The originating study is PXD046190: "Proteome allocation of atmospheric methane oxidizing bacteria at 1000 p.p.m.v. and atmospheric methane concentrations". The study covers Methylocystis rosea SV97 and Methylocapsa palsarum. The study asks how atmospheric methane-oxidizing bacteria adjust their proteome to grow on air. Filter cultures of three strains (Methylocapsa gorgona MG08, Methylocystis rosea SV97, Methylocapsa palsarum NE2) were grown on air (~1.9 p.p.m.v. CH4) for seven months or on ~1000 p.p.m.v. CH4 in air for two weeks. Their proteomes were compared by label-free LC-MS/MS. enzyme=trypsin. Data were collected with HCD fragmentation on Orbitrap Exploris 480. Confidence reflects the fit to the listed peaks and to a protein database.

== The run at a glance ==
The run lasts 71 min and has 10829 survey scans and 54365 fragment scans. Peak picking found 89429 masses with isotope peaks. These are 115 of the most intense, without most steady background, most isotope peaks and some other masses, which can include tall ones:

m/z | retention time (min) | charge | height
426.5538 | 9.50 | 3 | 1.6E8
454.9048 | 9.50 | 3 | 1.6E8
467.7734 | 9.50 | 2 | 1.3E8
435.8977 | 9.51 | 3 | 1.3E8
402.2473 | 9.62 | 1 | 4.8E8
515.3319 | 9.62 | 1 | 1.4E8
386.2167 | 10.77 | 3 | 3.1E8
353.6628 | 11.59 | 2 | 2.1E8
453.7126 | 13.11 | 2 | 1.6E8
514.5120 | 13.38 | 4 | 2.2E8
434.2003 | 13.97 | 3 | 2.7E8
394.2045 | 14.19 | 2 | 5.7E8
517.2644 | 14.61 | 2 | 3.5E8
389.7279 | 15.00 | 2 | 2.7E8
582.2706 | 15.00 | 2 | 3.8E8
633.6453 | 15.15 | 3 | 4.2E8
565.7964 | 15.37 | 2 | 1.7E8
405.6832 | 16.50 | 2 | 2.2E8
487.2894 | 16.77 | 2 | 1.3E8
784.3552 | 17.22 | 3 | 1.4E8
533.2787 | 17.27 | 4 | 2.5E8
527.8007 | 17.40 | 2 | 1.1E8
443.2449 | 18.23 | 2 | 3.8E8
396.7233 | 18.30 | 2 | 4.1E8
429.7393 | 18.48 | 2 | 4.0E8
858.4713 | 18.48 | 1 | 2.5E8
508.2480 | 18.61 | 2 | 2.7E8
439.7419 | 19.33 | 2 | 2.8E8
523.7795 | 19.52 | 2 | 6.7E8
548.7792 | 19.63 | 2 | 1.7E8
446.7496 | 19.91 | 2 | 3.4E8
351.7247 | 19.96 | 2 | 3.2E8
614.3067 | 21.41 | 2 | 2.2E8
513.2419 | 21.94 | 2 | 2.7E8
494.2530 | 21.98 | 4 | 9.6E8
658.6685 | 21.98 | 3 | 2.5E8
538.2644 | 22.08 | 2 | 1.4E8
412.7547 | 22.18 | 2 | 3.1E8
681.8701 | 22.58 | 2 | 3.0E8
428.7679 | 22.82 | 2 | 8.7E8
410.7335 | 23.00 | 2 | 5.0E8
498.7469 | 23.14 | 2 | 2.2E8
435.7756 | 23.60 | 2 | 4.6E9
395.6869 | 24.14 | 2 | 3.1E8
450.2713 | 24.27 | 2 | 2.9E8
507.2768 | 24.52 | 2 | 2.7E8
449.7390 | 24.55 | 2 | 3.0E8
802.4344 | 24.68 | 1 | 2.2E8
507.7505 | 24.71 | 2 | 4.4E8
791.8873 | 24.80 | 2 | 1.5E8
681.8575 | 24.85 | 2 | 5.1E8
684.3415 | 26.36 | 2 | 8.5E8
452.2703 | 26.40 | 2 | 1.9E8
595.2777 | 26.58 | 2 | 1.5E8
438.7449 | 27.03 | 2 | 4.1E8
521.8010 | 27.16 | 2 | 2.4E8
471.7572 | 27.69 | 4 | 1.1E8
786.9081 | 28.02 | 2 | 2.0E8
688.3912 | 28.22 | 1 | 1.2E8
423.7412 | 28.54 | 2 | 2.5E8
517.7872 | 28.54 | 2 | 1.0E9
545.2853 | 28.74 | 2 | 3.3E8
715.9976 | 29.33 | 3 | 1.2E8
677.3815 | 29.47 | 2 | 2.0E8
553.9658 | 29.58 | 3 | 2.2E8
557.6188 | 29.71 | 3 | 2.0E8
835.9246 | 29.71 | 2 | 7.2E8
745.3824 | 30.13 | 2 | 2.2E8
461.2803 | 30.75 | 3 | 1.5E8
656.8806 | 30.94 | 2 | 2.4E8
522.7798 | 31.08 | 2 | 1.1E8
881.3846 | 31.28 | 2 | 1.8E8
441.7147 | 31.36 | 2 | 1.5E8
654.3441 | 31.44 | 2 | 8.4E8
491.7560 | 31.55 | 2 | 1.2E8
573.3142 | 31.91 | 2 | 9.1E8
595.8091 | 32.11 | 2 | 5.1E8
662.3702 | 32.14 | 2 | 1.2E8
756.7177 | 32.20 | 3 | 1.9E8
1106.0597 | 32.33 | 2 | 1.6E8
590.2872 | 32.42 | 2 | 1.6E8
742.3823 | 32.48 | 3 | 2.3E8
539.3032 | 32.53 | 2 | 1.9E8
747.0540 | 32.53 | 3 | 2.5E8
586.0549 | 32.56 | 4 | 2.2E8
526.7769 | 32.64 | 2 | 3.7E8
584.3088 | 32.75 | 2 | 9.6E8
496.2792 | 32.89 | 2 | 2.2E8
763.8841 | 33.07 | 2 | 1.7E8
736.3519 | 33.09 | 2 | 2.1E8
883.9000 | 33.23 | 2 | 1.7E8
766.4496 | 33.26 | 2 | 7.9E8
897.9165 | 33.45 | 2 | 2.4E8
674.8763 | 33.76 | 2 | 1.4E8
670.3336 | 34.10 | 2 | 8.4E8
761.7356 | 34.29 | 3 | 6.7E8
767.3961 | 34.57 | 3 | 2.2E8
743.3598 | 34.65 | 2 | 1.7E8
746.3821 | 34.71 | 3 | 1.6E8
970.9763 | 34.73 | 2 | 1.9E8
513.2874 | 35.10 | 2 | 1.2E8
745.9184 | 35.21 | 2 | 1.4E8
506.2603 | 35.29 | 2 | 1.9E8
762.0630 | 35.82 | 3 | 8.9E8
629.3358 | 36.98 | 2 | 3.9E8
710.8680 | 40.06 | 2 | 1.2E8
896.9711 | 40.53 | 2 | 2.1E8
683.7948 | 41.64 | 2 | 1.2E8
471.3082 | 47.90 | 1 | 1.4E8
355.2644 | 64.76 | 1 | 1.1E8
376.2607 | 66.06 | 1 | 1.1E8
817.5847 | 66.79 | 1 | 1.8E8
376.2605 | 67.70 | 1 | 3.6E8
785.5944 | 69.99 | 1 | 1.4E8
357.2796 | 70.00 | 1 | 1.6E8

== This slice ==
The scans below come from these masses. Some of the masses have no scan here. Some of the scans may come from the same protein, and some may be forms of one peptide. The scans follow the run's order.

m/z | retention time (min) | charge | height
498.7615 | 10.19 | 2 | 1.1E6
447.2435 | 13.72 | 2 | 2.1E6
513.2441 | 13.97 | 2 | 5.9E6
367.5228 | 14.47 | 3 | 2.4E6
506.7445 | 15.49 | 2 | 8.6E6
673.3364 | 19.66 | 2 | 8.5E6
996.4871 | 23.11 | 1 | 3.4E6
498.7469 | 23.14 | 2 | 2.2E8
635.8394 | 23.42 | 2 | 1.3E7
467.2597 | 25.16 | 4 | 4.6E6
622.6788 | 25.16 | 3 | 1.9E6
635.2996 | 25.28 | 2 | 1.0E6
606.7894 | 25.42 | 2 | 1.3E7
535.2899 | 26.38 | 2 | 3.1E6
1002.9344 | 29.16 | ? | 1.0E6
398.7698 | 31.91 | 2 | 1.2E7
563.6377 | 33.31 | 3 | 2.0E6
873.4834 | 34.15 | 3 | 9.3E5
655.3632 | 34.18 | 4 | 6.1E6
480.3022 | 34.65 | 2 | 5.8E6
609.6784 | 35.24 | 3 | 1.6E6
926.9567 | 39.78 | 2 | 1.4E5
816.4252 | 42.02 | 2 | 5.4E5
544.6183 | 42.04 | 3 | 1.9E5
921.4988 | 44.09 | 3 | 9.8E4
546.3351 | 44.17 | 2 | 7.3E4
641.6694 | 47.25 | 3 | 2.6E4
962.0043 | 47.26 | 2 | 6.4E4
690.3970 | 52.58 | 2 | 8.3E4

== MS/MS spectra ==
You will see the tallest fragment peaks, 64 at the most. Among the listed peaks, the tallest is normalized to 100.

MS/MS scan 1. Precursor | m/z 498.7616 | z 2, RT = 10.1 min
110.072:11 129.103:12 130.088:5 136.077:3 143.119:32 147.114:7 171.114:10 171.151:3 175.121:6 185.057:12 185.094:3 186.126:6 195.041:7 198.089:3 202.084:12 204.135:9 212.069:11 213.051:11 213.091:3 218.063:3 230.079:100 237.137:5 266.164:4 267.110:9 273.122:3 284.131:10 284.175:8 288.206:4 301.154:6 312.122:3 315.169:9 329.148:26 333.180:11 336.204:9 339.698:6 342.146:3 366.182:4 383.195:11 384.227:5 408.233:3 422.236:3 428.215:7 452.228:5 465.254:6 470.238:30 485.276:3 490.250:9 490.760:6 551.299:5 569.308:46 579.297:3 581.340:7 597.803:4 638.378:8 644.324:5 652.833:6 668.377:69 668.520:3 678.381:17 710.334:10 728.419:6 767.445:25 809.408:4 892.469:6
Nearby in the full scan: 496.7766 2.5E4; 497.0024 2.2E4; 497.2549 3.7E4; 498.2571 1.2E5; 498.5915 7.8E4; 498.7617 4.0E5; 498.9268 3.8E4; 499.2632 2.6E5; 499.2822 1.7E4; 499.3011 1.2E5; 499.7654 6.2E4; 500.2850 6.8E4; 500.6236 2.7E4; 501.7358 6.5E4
Likeliest peptide: DNVVVHEGK (confidence 99%)
From: Translation initiation factor IF-2 (infB, A0A1I3YTK1)
Annotated peaks: 110.07: imm. H, 129.10: y(1)-H2O, 130.09: y(1)-NH3, 147.11: y(1), 186.13: y(2)-H2O, 202.08: a(2), 204.14: y(2), 212.07: b(2)-H2O, 213.05: b(2)-NH3, 230.08: b(2), 237.14: int VH, 267.11: int HE, 301.15: a(3), 312.12: b(3)-NH3, 315.17: y(3)-H2O, 329.15: b(3), 333.18: y(3), 336.20: int VVH, 366.18: int VHE, 384.23: y(7)++, 428.22: b(4), 452.23: y(4)-H2O, 470.24: y(4), 490.25: prec-NH3++, 551.30: y(5)-H2O, 569.31: y(5), 668.38: y(6), 767.45: y(7)

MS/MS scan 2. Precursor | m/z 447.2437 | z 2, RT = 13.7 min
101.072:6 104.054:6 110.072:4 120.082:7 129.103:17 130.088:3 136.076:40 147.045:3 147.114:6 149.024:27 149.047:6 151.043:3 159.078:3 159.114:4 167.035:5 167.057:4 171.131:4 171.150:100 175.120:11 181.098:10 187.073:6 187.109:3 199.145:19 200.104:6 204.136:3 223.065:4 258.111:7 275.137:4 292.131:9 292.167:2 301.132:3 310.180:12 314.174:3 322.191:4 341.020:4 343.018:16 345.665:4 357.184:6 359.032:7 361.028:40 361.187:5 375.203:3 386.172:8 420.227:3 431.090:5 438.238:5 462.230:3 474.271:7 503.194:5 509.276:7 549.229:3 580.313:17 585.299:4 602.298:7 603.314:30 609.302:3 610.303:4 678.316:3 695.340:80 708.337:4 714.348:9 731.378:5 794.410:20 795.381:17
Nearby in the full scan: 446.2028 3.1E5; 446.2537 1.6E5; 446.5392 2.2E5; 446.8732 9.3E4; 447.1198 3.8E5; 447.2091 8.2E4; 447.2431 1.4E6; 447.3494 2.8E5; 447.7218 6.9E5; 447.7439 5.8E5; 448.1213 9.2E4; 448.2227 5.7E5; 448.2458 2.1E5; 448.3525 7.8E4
Likeliest peptide: VVDAAQYK (confidence 99%)
From: Microcin C transport system substrate-binding protein (SAMN05444581_10912, A0A1I4A0V5)
Annotated peaks: 101.07: imm. Q, 129.10: y(1)-H2O, 130.09: y(1)-NH3, 136.08: imm. Y, 147.11: y(1), 159.08: int DA-CO, 171.15: a(2), 187.07: int DA, 199.15: b(2), 200.10: int AQ, 258.11: int DAA, 292.13: int QY, 292.17: y(2)-H2O, 310.18: y(2), 314.17: b(3), 386.17: int DAAQ, 420.23: y(3)-H2O, 438.24: y(3), 509.28: y(4), 580.31: y(5), 678.32: y(6)-NH3, 695.34: y(6), 794.41: y(7)

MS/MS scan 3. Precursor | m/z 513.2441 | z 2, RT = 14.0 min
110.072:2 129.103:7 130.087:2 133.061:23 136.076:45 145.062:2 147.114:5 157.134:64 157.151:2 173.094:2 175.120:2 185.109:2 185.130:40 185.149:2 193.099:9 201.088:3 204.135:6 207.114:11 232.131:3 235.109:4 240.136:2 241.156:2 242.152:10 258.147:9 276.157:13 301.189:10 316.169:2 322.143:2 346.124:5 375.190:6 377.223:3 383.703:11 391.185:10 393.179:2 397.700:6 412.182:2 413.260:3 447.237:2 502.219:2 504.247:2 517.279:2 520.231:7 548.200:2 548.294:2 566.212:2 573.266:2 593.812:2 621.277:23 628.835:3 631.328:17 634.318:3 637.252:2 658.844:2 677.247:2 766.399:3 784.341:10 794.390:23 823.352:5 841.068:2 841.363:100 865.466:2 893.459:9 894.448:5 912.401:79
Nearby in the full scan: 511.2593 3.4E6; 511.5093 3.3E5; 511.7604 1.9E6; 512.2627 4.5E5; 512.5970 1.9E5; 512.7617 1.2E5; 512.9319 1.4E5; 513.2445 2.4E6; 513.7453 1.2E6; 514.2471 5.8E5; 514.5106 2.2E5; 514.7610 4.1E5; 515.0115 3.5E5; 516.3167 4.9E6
Likeliest peptide: IAGYTEDEK (confidence 99%)
From: Lon protease (lon, A0A1I3X4D6)
Annotated peaks: 129.10: y(1)-H2O, 130.09: y(1)-NH3, 136.08: imm. Y, 147.11: y(1), 157.13: a(2), 185.13: b(2), 242.15: b(3), 258.15: y(2)-H2O, 276.16: y(2), 322.14: int GYT, 346.12: int TED, 391.19: y(3), 393.18: int AGYT, 412.18: y(7)-H2O++, 502.22: y(4)-H2O, 520.23: y(4), 621.28: y(5), 784.34: y(6), 823.35: y(7)-H2O, 841.36: y(7), 912.40: y(8)

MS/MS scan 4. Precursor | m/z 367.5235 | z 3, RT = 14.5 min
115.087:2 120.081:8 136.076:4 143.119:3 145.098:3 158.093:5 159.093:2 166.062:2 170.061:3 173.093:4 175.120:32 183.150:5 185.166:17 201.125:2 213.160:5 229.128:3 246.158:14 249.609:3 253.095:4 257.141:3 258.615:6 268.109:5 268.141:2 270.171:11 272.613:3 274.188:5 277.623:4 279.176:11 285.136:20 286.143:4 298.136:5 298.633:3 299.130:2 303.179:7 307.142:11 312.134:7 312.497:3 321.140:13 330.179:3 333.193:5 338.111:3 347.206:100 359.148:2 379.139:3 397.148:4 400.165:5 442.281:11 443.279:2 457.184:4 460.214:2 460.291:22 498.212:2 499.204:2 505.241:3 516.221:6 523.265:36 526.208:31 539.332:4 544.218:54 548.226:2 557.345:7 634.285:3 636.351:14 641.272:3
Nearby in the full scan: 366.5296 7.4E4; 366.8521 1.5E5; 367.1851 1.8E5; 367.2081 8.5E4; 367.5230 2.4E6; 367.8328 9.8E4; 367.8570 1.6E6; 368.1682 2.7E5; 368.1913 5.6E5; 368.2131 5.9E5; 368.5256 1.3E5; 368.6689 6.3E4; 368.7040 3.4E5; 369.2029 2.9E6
Likeliest peptide: FHDGSPLTAR (confidence 99%)
From: Microcin C transport system substrate-binding protein (SAMN05444581_10912, A0A1I4A0V5)
Annotated peaks: 120.08: imm. F, 145.10: int TA-CO, 158.09: y(1)-NH3, 173.09: int TA, 175.12: y(1), 229.13: y(2)-NH3, 246.16: y(2), 253.10: int HD, 257.14: a(2), 270.17: y(5)-H2O++, 272.61: b(5)++, 279.18: y(5)++, 285.14: b(2), 312.13: b(6)-H2O++, 321.14: b(6)++, 330.18: y(3)-NH3, 347.21: y(3), 397.15: int HDGS, 400.17: b(3), 442.28: y(4)-H2O, 457.18: b(4), 460.29: y(4), 516.22: a(5), 526.21: b(5)-H2O, 539.33: y(5)-H2O, 544.22: b(5), 557.35: y(5), 641.27: b(6)

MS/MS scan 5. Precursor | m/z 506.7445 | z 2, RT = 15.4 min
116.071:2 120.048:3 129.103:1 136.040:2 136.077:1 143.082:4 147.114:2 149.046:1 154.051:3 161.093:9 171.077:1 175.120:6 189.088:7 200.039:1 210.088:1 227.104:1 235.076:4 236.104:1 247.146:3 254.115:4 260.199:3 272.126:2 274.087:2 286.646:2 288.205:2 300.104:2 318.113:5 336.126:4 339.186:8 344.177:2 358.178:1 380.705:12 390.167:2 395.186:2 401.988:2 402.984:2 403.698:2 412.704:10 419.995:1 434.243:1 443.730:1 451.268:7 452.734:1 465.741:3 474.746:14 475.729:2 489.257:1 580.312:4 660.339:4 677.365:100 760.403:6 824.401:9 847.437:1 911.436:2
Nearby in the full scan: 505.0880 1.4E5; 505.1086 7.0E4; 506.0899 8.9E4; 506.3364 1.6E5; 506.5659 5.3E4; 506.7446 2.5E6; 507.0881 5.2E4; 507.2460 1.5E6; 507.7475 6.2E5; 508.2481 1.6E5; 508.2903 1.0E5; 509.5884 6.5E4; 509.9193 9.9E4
Likeliest peptide: TSM[Oxidation]PEYIR (confidence 99%)
From: Methane/ammonia monooxygenase subunit A (SAMN05444581_107166, A0A1I3Z8P3)
Annotated peaks: 136.08: imm. Y, 161.09: a(2), 171.08: b(2)-H2O, 175.12: y(1), 189.09: b(2), 227.10: int PE, 235.08: int SM[Oxidation], 272.13: b(3)-CH4SO, 288.21: y(2), 318.11: b(3)-H2O, 336.13: b(3), 339.19: y(5)++, 380.71: y(6)-CH4SO++, 390.17: int PEY, 403.70: y(6)-H2O++, 412.70: y(6)++, 434.24: y(3)-NH3, 451.27: y(3), 474.75: prec-CH4SO++, 580.31: y(4), 660.34: y(5)-NH3, 677.37: y(5), 760.40: y(6)-CH4SO, 824.40: y(6), 847.44: y(7)-CH4SO, 911.44: y(7)

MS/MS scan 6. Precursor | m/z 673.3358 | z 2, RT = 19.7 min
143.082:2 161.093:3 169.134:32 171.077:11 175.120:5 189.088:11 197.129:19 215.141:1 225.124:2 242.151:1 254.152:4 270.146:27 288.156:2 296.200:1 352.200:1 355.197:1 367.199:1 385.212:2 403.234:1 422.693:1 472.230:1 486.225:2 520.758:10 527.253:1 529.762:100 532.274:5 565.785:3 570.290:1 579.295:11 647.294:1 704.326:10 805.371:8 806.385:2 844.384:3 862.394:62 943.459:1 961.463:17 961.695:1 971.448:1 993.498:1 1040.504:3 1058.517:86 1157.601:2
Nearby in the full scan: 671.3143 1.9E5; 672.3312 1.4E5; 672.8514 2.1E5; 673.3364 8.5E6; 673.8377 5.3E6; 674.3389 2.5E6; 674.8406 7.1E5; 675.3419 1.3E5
Likeliest peptide: STVPVGTGDEVER (confidence 99%)
From: UDP-glucose 6-dehydrogenase (SAMN05444581_101387, A0A1I3W9Q0)
Annotated peaks: 161.09: a(2), 169.13: int VP-CO, 171.08: b(2)-H2O, 175.12: y(1), 189.09: b(2), 197.13: int VP, 254.15: int PVG, 270.15: b(3)-H2O, 288.16: b(3), 296.20: int VPV, 355.20: int PVGT, 367.20: b(4)-H2O, 385.21: b(4), 403.23: y(3), 422.69: y(8)-H2O++, 472.23: y(9)-H2O++, 520.76: y(10)-H2O++, 529.76: y(10)++, 532.27: y(4), 570.29: y(11)-H2O++, 579.30: y(11)++, 647.29: y(5), 704.33: y(6), 805.37: y(7), 844.38: y(8)-H2O, 862.39: y(8), 943.46: y(9)-H2O, 961.46: y(9), 1040.50: y(10)-H2O, 1058.52: y(10)

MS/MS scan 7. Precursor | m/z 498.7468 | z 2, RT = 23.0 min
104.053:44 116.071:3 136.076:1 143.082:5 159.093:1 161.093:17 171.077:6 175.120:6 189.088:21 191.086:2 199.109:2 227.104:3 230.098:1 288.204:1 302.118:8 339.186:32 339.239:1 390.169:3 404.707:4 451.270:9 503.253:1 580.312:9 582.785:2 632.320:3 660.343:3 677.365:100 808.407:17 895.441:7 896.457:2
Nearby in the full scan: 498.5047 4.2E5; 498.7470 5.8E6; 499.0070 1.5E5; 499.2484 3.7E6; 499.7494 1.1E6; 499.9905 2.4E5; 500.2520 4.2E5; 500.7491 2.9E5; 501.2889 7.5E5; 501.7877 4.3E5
Compared with scan 5, this peptide measures about 16.00 Da lighter. The peaks in common include scan 5's b(2), y(1), y(2), y(3), y(4), y(5) and y(5)++. Moved by the same mass, divided by the ion's charge: that scan's y(6) to 808.41, y(6)++ to 404.71, y(7) to 895.44.
Likeliest peptide: TSMPEYIR (confidence 99%)
From: Methane/ammonia monooxygenase subunit A (SAMN05444581_107166, A0A1I3Z8P3)
Annotated peaks: 104.05: imm. M, 136.08: imm. Y, 161.09: a(2), 171.08: b(2)-H2O, 175.12: y(1), 189.09: b(2), 199.11: int PE-CO, 227.10: int PE, 288.20: y(2), 302.12: b(3)-H2O, 339.19: y(5)++, 390.17: int PEY, 404.71: y(6)++, 451.27: y(3), 503.25: int PEYI, 580.31: y(4), 660.34: y(5)-NH3, 677.37: y(5), 808.41: y(6), 895.44: y(7)

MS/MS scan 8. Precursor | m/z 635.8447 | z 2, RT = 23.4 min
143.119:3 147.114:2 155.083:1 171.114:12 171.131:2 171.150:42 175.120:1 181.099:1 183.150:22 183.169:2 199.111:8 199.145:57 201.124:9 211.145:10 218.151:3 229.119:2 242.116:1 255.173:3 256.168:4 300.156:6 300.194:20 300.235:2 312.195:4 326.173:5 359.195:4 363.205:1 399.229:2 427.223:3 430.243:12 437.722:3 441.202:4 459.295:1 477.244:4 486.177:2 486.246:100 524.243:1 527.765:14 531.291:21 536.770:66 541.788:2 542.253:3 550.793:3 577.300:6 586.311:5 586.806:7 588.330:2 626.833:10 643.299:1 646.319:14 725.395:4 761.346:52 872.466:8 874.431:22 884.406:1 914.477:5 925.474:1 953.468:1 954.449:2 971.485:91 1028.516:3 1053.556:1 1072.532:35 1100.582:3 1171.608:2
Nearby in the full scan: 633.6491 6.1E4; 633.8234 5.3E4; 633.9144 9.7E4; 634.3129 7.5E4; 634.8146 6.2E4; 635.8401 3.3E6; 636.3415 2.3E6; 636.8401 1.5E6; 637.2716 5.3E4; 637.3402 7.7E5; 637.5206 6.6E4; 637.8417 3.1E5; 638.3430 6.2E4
Likeliest peptide: VVTPIDDTPASR (confidence 90%)
From: S41 family peptidase (F7D13_08570, A0ABX6EJF9, Methylocystis rosea)
Annotated peaks: 171.11: int TP-CO, 171.15: a(2), 175.12: y(1), 181.10: int TP-H2O, 183.15: int PI-CO, 199.11: int TP, 199.15: b(2), 201.12: int VT, 211.15: int PI, 229.12: int ID, 300.19: b(3), 312.20: int TPI, 326.17: int PID, 427.22: int TPID, 430.24: y(4), 437.72: y(8)++, 441.20: int PIDD, 477.24: y(9)-H2O++, 486.25: y(9)++, 527.77: y(10)-H2O++, 531.29: y(5), 536.77: y(10)++, 542.25: int PIDDT, 577.30: y(11)-H2O++, 626.83: prec-H2O++, 646.32: y(6), 761.35: y(7), 874.43: y(8), 953.47: y(9)-H2O, 971.49: y(9), 1072.53: y(10), 1171.61: y(11)

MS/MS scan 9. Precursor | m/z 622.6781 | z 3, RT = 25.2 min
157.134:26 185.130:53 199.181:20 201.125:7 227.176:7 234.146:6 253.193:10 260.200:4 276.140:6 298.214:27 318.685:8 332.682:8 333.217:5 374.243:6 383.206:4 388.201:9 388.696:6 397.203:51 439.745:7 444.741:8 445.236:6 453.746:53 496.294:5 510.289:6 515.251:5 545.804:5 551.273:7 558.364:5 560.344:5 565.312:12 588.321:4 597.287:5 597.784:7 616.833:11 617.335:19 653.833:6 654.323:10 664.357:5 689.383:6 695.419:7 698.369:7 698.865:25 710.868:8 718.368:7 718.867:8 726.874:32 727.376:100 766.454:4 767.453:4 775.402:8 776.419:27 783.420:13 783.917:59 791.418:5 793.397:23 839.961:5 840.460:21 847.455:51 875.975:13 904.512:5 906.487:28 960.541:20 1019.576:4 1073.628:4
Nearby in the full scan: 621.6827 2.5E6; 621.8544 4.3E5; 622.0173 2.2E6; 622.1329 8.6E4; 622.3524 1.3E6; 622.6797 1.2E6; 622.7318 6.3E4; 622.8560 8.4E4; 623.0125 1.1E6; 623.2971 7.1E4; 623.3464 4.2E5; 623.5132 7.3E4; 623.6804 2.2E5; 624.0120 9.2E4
Likeliest peptide: QRHEIELIASENIVSK (confidence 99%)
From: Serine hydroxymethyltransferase (glyA, A0A3G8M4P7, Methylocystis rosea)
Annotated peaks: 234.15: y(2), 276.14: b(4)++, 298.21: int LIA, 332.68: b(5)++, 333.22: y(3), 388.20: b(6)-H2O++, 397.20: b(6)++, 444.74: b(7)-H2O++, 445.24: b(7)-NH3++, 453.75: b(7)++, 510.29: b(8)++, 545.80: b(9)++, 551.27: b(4), 560.34: y(5), 664.36: b(5), 689.38: y(6), 710.87: b(12)++, 776.42: y(7), 793.40: b(6), 847.46: y(8), 906.49: b(7), 960.54: y(9), 1019.58: b(8), 1073.63: y(10)

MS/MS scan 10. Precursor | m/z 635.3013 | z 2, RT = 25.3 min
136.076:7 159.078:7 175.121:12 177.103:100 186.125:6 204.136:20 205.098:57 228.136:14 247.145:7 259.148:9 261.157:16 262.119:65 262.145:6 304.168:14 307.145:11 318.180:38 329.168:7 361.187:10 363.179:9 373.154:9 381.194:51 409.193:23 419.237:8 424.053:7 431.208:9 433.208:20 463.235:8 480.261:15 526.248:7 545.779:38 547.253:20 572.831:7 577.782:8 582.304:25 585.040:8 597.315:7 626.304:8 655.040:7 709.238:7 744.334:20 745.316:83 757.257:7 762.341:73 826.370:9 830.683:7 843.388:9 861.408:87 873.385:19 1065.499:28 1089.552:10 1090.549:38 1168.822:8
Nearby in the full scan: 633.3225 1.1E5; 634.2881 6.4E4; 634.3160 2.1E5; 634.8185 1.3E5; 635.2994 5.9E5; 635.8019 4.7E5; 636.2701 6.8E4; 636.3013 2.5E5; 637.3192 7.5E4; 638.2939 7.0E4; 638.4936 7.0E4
Likeliest peptide: GFGFVQSNDGGK[Carbamidomethyl] (confidence 70%); something unlisted (confidence 30%)
From: Cold shock protein (Beta-ribbon, CspA family) (SAMN05444581_105104, A0A1I3Y9A0), if the peptide is right
Annotated peaks: 177.10: a(2), 186.13: y(1)-H2O, 204.14: y(1), 205.10: b(2), 228.14: int VQ, 247.15: int FV, 261.16: y(2), 262.12: b(3), 304.17: int GFV, 318.18: y(3), 373.15: y(7)-NH3++, 381.19: a(4), 409.19: b(4), 431.21: y(8)++, 433.21: y(4), 547.25: y(5), 744.33: y(7)-H2O, 745.32: y(7)-NH3, 762.34: y(7), 843.39: y(8)-H2O, 861.41: y(8), 1065.50: y(10)

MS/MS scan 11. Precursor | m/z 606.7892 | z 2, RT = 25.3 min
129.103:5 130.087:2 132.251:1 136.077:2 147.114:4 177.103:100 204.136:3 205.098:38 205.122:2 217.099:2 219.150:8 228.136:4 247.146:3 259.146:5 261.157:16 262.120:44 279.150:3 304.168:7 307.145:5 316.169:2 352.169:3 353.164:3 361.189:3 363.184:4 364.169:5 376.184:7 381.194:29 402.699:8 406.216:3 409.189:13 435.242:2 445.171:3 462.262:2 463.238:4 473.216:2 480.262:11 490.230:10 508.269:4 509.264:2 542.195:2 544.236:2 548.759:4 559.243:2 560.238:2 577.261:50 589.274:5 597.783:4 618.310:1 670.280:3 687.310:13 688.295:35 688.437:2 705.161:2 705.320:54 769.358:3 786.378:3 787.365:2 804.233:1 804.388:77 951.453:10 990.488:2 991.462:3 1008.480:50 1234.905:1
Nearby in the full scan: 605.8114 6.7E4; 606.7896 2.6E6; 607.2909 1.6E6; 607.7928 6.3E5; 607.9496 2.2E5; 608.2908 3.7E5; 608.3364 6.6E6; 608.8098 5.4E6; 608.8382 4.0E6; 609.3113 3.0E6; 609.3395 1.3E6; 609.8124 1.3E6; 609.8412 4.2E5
Likeliest peptide: GFGFVQSNDGGK (confidence 99%)
From: Cold shock protein (Beta-ribbon, CspA family) (SAMN05444581_105104, A0A1I3Y9A0)
Annotated peaks: 129.10: y(1)-H2O, 130.09: y(1)-NH3, 147.11: y(1), 177.10: a(2), 204.14: y(2), 205.10: b(2), 219.15: int FV-CO, 228.14: int VQ, 247.15: int FV, 261.16: y(3), 262.12: b(3), 304.17: int GFV, 352.17: int FGF, 353.16: y(7)++, 376.18: y(4), 381.19: a(4), 402.70: y(8)++, 409.19: b(4), 445.17: int QSND, 490.23: y(5), 560.24: y(6)-NH3, 577.26: y(6), 597.78: prec-H2O++, 618.31: b(6)-H2O, 687.31: y(7)-H2O, 688.30: y(7)-NH3, 705.32: y(7), 786.38: y(8)-H2O, 787.37: y(8)-NH3, 804.39: y(8), 951.45: y(9), 991.46: y(10)-NH3, 1008.48: y(10)

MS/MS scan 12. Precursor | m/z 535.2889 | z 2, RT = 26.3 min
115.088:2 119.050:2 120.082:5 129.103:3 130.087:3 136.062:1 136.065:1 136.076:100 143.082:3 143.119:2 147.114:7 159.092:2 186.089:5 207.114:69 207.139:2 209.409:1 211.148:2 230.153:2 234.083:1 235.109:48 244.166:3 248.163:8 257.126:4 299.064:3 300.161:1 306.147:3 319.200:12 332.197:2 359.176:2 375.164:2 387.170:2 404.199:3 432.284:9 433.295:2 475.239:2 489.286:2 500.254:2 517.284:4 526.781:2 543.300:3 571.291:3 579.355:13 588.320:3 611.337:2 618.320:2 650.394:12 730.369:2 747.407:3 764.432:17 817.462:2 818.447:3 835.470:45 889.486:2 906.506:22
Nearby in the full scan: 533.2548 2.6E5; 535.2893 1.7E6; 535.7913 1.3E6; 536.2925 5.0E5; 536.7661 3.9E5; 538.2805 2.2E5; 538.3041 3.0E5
Likeliest peptide: YAANAFLATK (confidence 99%)
From: UDP-glucose 6-dehydrogenase (SAMN05444581_101387, A0A1I3W9Q0)
Annotated peaks: 115.09: int AA-CO, 120.08: imm. F, 129.10: y(1)-H2O, 130.09: y(1)-NH3, 136.08: imm. Y, 143.08: int AA, 147.11: y(1), 186.09: int AN, 207.11: a(2), 230.15: y(2)-H2O, 235.11: b(2), 248.16: y(2), 257.13: int AAN, 306.15: b(3), 319.20: y(3), 332.20: int AFL, 432.28: y(4), 526.78: prec-NH3++, 579.36: y(5), 650.39: y(6), 747.41: y(7)-NH3, 764.43: y(7), 817.46: y(8)-H2O, 818.45: y(8)-NH3, 835.47: y(8), 889.49: y(9)-NH3, 906.51: y(9)

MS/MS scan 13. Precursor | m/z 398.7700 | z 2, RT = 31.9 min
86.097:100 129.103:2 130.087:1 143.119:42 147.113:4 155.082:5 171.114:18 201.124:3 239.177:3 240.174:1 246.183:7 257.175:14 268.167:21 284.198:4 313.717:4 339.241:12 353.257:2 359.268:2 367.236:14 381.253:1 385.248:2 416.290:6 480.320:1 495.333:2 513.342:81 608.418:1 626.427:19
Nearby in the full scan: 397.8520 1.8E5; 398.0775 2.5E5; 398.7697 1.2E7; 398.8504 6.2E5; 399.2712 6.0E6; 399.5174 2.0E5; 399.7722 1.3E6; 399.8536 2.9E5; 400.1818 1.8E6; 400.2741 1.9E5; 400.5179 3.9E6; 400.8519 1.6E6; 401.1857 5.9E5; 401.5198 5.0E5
Likeliest peptide: GLIPGLVK (confidence 99%)
From: Small ribosomal subunit protein uS14 (rpsN, A0A1I3YD37)
Annotated peaks: 86.10: imm. L/I, 129.10: y(1)-H2O, 130.09: y(1)-NH3, 143.12: a(2), 147.11: y(1), 155.08: int PG, 171.11: b(2), 246.18: y(2), 257.18: y(5)++, 268.17: int IPG, 284.20: b(3), 313.72: y(6)++, 353.26: a(4), 359.27: y(3), 367.24: int PGLV, 381.25: b(4), 416.29: y(4), 513.34: y(5), 626.43: y(6)

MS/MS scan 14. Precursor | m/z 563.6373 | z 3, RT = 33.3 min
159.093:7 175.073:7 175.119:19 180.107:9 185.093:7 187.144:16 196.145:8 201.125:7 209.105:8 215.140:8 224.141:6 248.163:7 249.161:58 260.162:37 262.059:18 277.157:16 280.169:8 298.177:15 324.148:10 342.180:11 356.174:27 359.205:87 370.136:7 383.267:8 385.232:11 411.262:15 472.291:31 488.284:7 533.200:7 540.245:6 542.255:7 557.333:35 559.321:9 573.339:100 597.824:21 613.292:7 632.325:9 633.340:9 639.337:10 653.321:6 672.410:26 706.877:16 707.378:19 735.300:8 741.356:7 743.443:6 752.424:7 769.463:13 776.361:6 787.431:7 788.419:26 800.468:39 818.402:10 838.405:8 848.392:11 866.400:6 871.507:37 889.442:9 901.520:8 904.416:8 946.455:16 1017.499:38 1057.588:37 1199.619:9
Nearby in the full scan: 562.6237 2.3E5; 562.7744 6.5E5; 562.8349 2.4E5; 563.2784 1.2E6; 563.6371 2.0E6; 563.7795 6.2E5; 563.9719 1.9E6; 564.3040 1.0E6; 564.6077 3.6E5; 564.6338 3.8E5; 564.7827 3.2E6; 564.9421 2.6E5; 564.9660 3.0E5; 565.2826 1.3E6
Likeliest peptide: IYEGANGIQALDLVGR (confidence 65%); something unlisted (confidence 35%)
From: Acyl-CoA dehydrogenase (F7D13_13295, A0ABX6ELV9, Methylocystis rosea), if the peptide is right
Annotated peaks: 175.12: y(1), 249.16: a(2), 277.16: b(2), 280.17: y(5)++, 559.32: y(5), 633.34: y(13)-H2O++, 672.41: y(6), 706.88: y(14)++, 707.38: y(14)++ iso1, 743.44: y(7), 788.42: y(15)++, 818.40: b(8), 871.51: y(8), 946.46: b(9), 1017.50: b(10)

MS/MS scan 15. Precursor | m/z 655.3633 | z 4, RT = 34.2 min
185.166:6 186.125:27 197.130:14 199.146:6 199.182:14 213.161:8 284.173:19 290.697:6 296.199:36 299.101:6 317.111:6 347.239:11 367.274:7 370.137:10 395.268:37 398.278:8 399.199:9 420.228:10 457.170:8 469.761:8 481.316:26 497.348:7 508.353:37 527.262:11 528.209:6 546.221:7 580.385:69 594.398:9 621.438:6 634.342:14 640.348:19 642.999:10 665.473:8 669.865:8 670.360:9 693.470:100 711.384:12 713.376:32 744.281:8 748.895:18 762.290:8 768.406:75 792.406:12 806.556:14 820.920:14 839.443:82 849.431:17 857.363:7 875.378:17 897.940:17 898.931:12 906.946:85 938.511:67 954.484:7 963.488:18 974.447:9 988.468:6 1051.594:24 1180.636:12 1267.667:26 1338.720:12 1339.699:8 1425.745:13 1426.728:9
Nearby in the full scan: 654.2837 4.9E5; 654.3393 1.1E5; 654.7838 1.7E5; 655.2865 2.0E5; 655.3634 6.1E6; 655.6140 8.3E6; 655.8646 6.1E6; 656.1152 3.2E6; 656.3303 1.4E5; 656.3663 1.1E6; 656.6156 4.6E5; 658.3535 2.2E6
Likeliest peptide: GKPVVVLIN[Deamidated]GGSASASEIVAGALQDHK (confidence 90%)
From: S41 family peptidase (F7D13_08570, A0ABX6EJF9, Methylocystis rosea)
Annotated peaks: 185.17: int VL-CO, 186.13: b(2), 197.13: int PV, 199.15: int VV, 213.16: int VL, 284.17: y(2), 290.70: b(6)++, 296.20: int PVV, 317.11: int N[Deamidated]GGS, 347.24: b(7)++, 395.27: b(8)-NH3++, 399.20: y(3), 420.23: y(8)++, 469.76: y(9)++, 481.32: b(5), 508.35: int PVVVL, 527.26: y(4), 580.39: b(6), 621.44: int PVVVLI, 634.34: y(12)++, 640.35: y(5), 665.47: a(7), 669.87: y(13)++, 693.47: b(7), 711.38: y(6), 713.38: y(14)++, 748.90: y(15)++, 768.41: y(7), 792.41: y(16)++, 806.56: b(8), 820.92: y(17)++, 839.44: y(8), 849.43: y(18)++, 897.94: y(19)-H2O++, 906.95: y(19)++, 938.51: y(9), 954.48: y(20)-H2O++, 963.49: y(20)++, 1051.59: y(10), 1180.64: y(11), 1267.67: y(12), 1338.72: y(13), 1425.75: y(14)

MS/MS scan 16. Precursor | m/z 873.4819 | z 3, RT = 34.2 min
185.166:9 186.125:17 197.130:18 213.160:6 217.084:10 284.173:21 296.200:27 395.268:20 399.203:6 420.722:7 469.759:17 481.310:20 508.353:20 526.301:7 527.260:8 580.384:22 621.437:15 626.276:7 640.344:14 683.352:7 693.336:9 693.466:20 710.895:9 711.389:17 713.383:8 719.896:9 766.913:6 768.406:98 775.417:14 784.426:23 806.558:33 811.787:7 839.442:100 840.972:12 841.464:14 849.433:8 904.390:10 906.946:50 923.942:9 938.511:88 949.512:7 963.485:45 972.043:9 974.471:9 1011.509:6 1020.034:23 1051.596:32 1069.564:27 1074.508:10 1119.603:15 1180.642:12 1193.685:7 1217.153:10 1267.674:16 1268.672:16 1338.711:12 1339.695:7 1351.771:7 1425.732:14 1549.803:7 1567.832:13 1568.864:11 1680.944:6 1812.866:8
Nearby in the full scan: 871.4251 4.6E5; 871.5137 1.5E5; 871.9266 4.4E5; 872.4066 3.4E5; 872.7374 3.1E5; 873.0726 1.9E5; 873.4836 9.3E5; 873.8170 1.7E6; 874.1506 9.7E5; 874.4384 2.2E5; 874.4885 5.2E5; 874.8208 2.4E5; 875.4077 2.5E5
Same neutral mass as scan 15, at another charge and at about the same time. Shared peaks include scan 15's y(11), y(12), y(13), y(14), y(14)++, y(18)++, y(19)++ and y(20)++.
Likeliest peptide: GKPVVVLIN[Deamidated]GGSASASEIVAGALQDHK (confidence 98%)
From: S41 family peptidase (F7D13_08570, A0ABX6EJF9, Methylocystis rosea)
Annotated peaks: 185.17: int VL-CO, 186.13: b(2), 197.13: int PV, 213.16: int VL, 217.08: int SE, 284.17: y(2), 296.20: int PVV, 395.27: b(8)-NH3++, 399.20: y(3), 469.76: y(9)++, 481.31: b(5), 508.35: int PVVVL, 526.30: y(10)++, 527.26: y(4), 580.38: b(6), 621.44: int PVVVLI, 640.34: y(5), 693.47: b(7), 710.90: b(16)-H2O++, 711.39: y(6), 713.38: y(14)++, 719.90: b(16)++, 768.41: y(7), 775.42: b(17)-H2O++, 784.43: b(17)++, 806.56: b(8), 839.44: y(8), 840.97: b(18)++, 849.43: y(18)++, 906.95: y(19)++, 938.51: y(9), 963.49: y(20)++, 1011.51: y(21)-NH3++, 1020.03: y(21)++, 1051.60: y(10), 1069.56: y(22)++, 1180.64: y(11), 1193.69: b(13), 1217.15: y(25)++, 1267.67: y(12), 1268.67: y(12) iso1, 1338.71: y(13), 1351.77: b(15), 1425.73: y(14), 1567.83: b(17), 1680.94: b(18), 1812.87: y(19)

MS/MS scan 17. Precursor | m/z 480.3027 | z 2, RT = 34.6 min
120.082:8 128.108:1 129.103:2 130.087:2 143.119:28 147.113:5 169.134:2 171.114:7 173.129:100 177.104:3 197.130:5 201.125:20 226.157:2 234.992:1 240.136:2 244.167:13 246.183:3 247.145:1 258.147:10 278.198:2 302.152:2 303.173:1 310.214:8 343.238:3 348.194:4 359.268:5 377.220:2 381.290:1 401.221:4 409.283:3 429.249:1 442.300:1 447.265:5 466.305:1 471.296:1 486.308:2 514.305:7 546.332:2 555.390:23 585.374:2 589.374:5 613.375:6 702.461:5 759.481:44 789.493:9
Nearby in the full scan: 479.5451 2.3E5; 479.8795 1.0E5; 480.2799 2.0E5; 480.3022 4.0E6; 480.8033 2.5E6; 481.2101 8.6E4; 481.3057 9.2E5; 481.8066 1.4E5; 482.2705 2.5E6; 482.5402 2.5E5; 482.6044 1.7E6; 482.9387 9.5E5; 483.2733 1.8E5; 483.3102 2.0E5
Likeliest peptide: GISLFVVPK (confidence 99%)
From: Acyl-CoA dehydrogenase (F7D13_13295, A0ABX6ELV9, Methylocystis rosea)
Annotated peaks: 120.08: imm. F, 129.10: y(1)-H2O, 130.09: y(1)-NH3, 143.12: a(2), 147.11: y(1), 171.11: b(2), 226.16: y(2)-H2O, 240.14: b(3)-H2O, 244.17: y(2), 258.15: b(3), 343.24: y(3), 348.19: int SLF, 447.27: int SLFV, 471.30: prec-H2O++, 589.37: y(5), 702.46: y(6), 789.49: y(7)

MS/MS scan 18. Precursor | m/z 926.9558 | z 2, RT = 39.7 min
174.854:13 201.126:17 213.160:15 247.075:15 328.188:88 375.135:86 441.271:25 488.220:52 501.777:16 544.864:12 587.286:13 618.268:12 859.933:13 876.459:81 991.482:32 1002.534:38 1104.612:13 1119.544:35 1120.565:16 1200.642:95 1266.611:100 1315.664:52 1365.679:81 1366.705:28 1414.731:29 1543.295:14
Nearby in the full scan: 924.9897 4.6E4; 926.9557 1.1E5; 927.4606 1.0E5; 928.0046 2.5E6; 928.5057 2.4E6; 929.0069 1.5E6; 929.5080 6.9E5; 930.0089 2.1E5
Likeliest peptide: DMQIVFQDPYGSLSPR (confidence 90%)
From: ABC transporter ATP-binding protein (F7D13_02670, A0ABX6EDT9, Methylocystis rosea)
Annotated peaks: 201.13: int SL, 213.16: int IV, 247.08: b(2), 375.14: b(3), 488.22: b(4), 587.29: b(5), 876.46: y(8), 991.48: y(9), 1119.54: y(10), 1266.61: y(11), 1365.68: y(12)

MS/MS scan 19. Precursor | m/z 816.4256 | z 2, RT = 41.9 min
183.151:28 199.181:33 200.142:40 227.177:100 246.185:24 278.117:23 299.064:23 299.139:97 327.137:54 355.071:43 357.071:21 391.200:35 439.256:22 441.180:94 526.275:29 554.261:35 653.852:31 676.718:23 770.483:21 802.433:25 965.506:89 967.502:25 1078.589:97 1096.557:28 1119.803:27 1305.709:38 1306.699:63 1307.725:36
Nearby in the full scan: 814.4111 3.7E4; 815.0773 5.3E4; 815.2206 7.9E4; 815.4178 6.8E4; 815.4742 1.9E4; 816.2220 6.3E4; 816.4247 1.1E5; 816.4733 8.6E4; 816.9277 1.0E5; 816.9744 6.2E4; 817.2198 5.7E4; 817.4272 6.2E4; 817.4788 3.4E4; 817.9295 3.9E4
Likeliest peptide: YYNIIYNLVDDVK (confidence 99%)
From: Translation initiation factor IF-2 (infB, A0A1I3YTK1)
Annotated peaks: 199.18: int II-CO, 227.18: int II, 246.19: y(2), 278.12: int YN, 299.14: a(2), 327.14: b(2), 391.20: int YNI, 441.18: b(3), 554.26: b(4), 802.43: y(7), 965.51: y(8), 1078.59: y(9), 1305.71: y(11)

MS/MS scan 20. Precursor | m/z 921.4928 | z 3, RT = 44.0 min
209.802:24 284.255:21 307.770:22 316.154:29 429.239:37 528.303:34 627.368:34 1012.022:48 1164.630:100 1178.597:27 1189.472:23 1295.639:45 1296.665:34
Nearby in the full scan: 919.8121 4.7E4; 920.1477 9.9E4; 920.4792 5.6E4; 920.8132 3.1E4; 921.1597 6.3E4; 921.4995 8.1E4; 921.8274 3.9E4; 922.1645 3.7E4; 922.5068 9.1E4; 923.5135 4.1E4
Likeliest peptide: VTDIVVLVVAADDGVMPQTAEAIAHAR as its M+1 isotope (confidence 60%); something unlisted (confidence 40%)
From: Translation initiation factor IF-2 (infB, A0A1I3YTK1), if the peptide is right
Annotated peaks: 316.15: b(3), 429.24: b(4), 528.30: b(5), 627.37: b(6), 1164.63: y(11), 1295.64: y(12)

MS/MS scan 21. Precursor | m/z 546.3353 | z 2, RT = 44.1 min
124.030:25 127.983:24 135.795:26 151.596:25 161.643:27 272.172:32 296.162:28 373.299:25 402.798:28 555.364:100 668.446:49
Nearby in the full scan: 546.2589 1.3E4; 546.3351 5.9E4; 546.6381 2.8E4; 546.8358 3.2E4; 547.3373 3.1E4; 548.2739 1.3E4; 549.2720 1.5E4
Likeliest peptide: [Gln->pyro-Glu]-QAIQLGLIPR (confidence 45%); [Gln->pyro-Glu]-QAIQLGLLPR (confidence 45%)
From: Probable potassium transport system protein Kup (kup, A0A1I4AE17)
Annotated peaks (first sequence): 272.17: y(2), 296.16: b(3), 555.36: y(5), 668.45: y(6)

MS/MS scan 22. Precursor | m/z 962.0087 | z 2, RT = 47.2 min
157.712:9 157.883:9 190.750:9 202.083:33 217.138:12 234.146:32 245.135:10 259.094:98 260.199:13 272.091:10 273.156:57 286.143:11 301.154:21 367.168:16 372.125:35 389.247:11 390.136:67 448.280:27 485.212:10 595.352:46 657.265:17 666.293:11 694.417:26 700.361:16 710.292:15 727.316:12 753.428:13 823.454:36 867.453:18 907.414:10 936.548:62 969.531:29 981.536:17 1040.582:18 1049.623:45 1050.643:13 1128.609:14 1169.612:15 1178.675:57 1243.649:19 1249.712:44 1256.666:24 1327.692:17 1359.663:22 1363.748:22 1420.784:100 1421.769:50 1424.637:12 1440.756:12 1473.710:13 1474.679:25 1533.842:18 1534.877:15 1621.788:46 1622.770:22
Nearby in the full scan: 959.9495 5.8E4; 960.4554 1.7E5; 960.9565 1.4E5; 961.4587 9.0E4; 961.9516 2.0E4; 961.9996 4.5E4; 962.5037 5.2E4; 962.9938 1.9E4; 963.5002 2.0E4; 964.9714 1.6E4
Likeliest peptide: EEMLGNAEILEVFTISK (confidence 90%)
From: Translation initiation factor IF-2 (infB, A0A1I3YTK1)
Annotated peaks: 217.14: int ML-CO, 234.15: y(2), 245.14: int ML, 259.09: b(2), 372.13: b(3)-H2O, 390.14: b(3), 448.28: y(4), 485.21: b(4)-H2O, 595.35: y(5), 657.27: b(6)-NH3, 694.42: y(6), 727.32: b(7)-H2O, 823.45: y(7), 936.55: y(8), 1049.62: y(9), 1178.68: y(10), 1249.71: y(11), 1363.75: y(12), 1420.78: y(13), 1533.84: y(14)

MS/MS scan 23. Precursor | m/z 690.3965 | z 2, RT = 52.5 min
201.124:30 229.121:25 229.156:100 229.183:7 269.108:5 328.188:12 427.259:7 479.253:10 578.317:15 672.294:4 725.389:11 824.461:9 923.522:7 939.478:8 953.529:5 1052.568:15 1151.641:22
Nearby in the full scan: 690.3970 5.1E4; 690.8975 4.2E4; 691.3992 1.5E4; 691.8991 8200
Likeliest peptide: DIVVFPHMIVPL (confidence 99%)
From: Lon protease (lon, A0A1I3X4D6)
Annotated peaks: 201.12: a(2), 229.12: b(2), 229.16: y(2), 269.11: int HM, 328.19: b(3), 427.26: b(4), 578.32: int PHMIV, 939.48: b(8), 953.53: y(8), 1052.57: b(9), 1151.64: b(10)

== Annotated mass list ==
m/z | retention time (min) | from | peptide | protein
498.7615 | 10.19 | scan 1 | DNVVVHEGK | infB
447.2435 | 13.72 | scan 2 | VVDAAQYK | Microcin C transport system substrate-binding protein (A0A1I4A0V5)
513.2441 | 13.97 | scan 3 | IAGYTEDEK | lon
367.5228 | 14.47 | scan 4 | FHDGSPLTAR | Microcin C transport system substrate-binding protein (A0A1I4A0V5)
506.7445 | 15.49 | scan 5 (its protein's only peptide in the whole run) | TSM[Oxidation]PEYIR | Methane/ammonia monooxygenase subunit A (A0A1I3Z8P3) (rests on one peptide)
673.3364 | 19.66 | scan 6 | STVPVGTGDEVER | UDP-glucose 6-dehydrogenase (A0A1I3W9Q0)
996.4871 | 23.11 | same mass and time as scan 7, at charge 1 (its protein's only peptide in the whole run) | TSMPEYIR | Methane/ammonia monooxygenase subunit A (A0A1I3Z8P3) (rests on one peptide)
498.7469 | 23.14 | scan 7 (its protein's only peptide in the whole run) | TSMPEYIR | Methane/ammonia monooxygenase subunit A (A0A1I3Z8P3) (rests on one peptide)
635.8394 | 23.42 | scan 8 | VVTPIDDTPASR | S41 family peptidase (A0ABX6EJF9)
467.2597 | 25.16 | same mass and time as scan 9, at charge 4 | QRHEIELIASENIVSK | glyA
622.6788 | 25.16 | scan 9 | QRHEIELIASENIVSK | glyA
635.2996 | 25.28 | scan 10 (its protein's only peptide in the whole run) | GFGFVQSNDGGK[Carbamidomethyl] (uncertain) | Cold shock protein (Beta-ribbon, CspA family) (A0A1I3Y9A0), if the peptide is right (rests on one peptide)
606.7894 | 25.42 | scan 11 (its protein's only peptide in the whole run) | GFGFVQSNDGGK | Cold shock protein (Beta-ribbon, CspA family) (A0A1I3Y9A0) (rests on one peptide)
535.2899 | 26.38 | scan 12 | YAANAFLATK | UDP-glucose 6-dehydrogenase (A0A1I3W9Q0)
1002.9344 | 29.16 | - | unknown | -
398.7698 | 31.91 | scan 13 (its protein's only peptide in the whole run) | GLIPGLVK | rpsN (rests on one peptide)
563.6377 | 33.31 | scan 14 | IYEGANGIQALDLVGR (uncertain) | Acyl-CoA dehydrogenase (A0ABX6ELV9), if the peptide is right
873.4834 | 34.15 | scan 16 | GKPVVVLIN[Deamidated]GGSASASEIVAGALQDHK | S41 family peptidase (A0ABX6EJF9)
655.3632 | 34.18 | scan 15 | GKPVVVLIN[Deamidated]GGSASASEIVAGALQDHK | S41 family peptidase (A0ABX6EJF9)
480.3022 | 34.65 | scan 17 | GISLFVVPK | Acyl-CoA dehydrogenase (A0ABX6ELV9)
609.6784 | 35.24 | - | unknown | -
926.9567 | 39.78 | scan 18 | DMQIVFQDPYGSLSPR | ABC transporter ATP-binding protein (A0ABX6EDT9)
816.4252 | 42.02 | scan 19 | YYNIIYNLVDDVK | infB
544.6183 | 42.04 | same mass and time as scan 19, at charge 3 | YYNIIYNLVDDVK | infB
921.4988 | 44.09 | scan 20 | VTDIVVLVVAADDGVMPQTAEAIAHAR as its M+1 isotope (uncertain) | infB, if the peptide is right
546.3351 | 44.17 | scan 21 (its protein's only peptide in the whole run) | [Gln->pyro-Glu]-QAIQLGLIPR (I or L uncertain) | kup (rests on one peptide)
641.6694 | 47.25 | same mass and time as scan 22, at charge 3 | EEMLGNAEILEVFTISK | infB
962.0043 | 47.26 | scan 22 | EEMLGNAEILEVFTISK | infB
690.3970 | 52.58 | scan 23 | DIVVFPHMIVPL | lon

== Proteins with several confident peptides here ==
- Scans 1, 19 and 22: 3 peptides of Translation initiation factor IF-2 (infB, A0A1I3YTK1). These scans cover residues 762-774, 787-803 and 828-836 of its 884 residues. Scan 20 may belong here too.
- Scans 2 and 4: 2 peptides of Microcin C transport system substrate-binding protein (SAMN05444581_10912, A0A1I4A0V5). These scans cover residues 147-156 and 487-494 of its 626 residues.
- Scans 3 and 23: 2 peptides of Lon protease (lon, A0A1I3X4D6). These scans cover residues 23-34 and 494-502 of its 805 residues.
- Scans 6 and 12: 2 peptides of UDP-glucose 6-dehydrogenase (SAMN05444581_101387, A0A1I3W9Q0). These scans cover residues 121-133 and 208-217 of its 440 residues.
- Scans 8, 15 and 16: 2 peptides of S41 family peptidase (F7D13_08570, A0ABX6EJF9, Methylocystis rosea). These scans cover residues 118-129 and 290-316 of its 454 residues.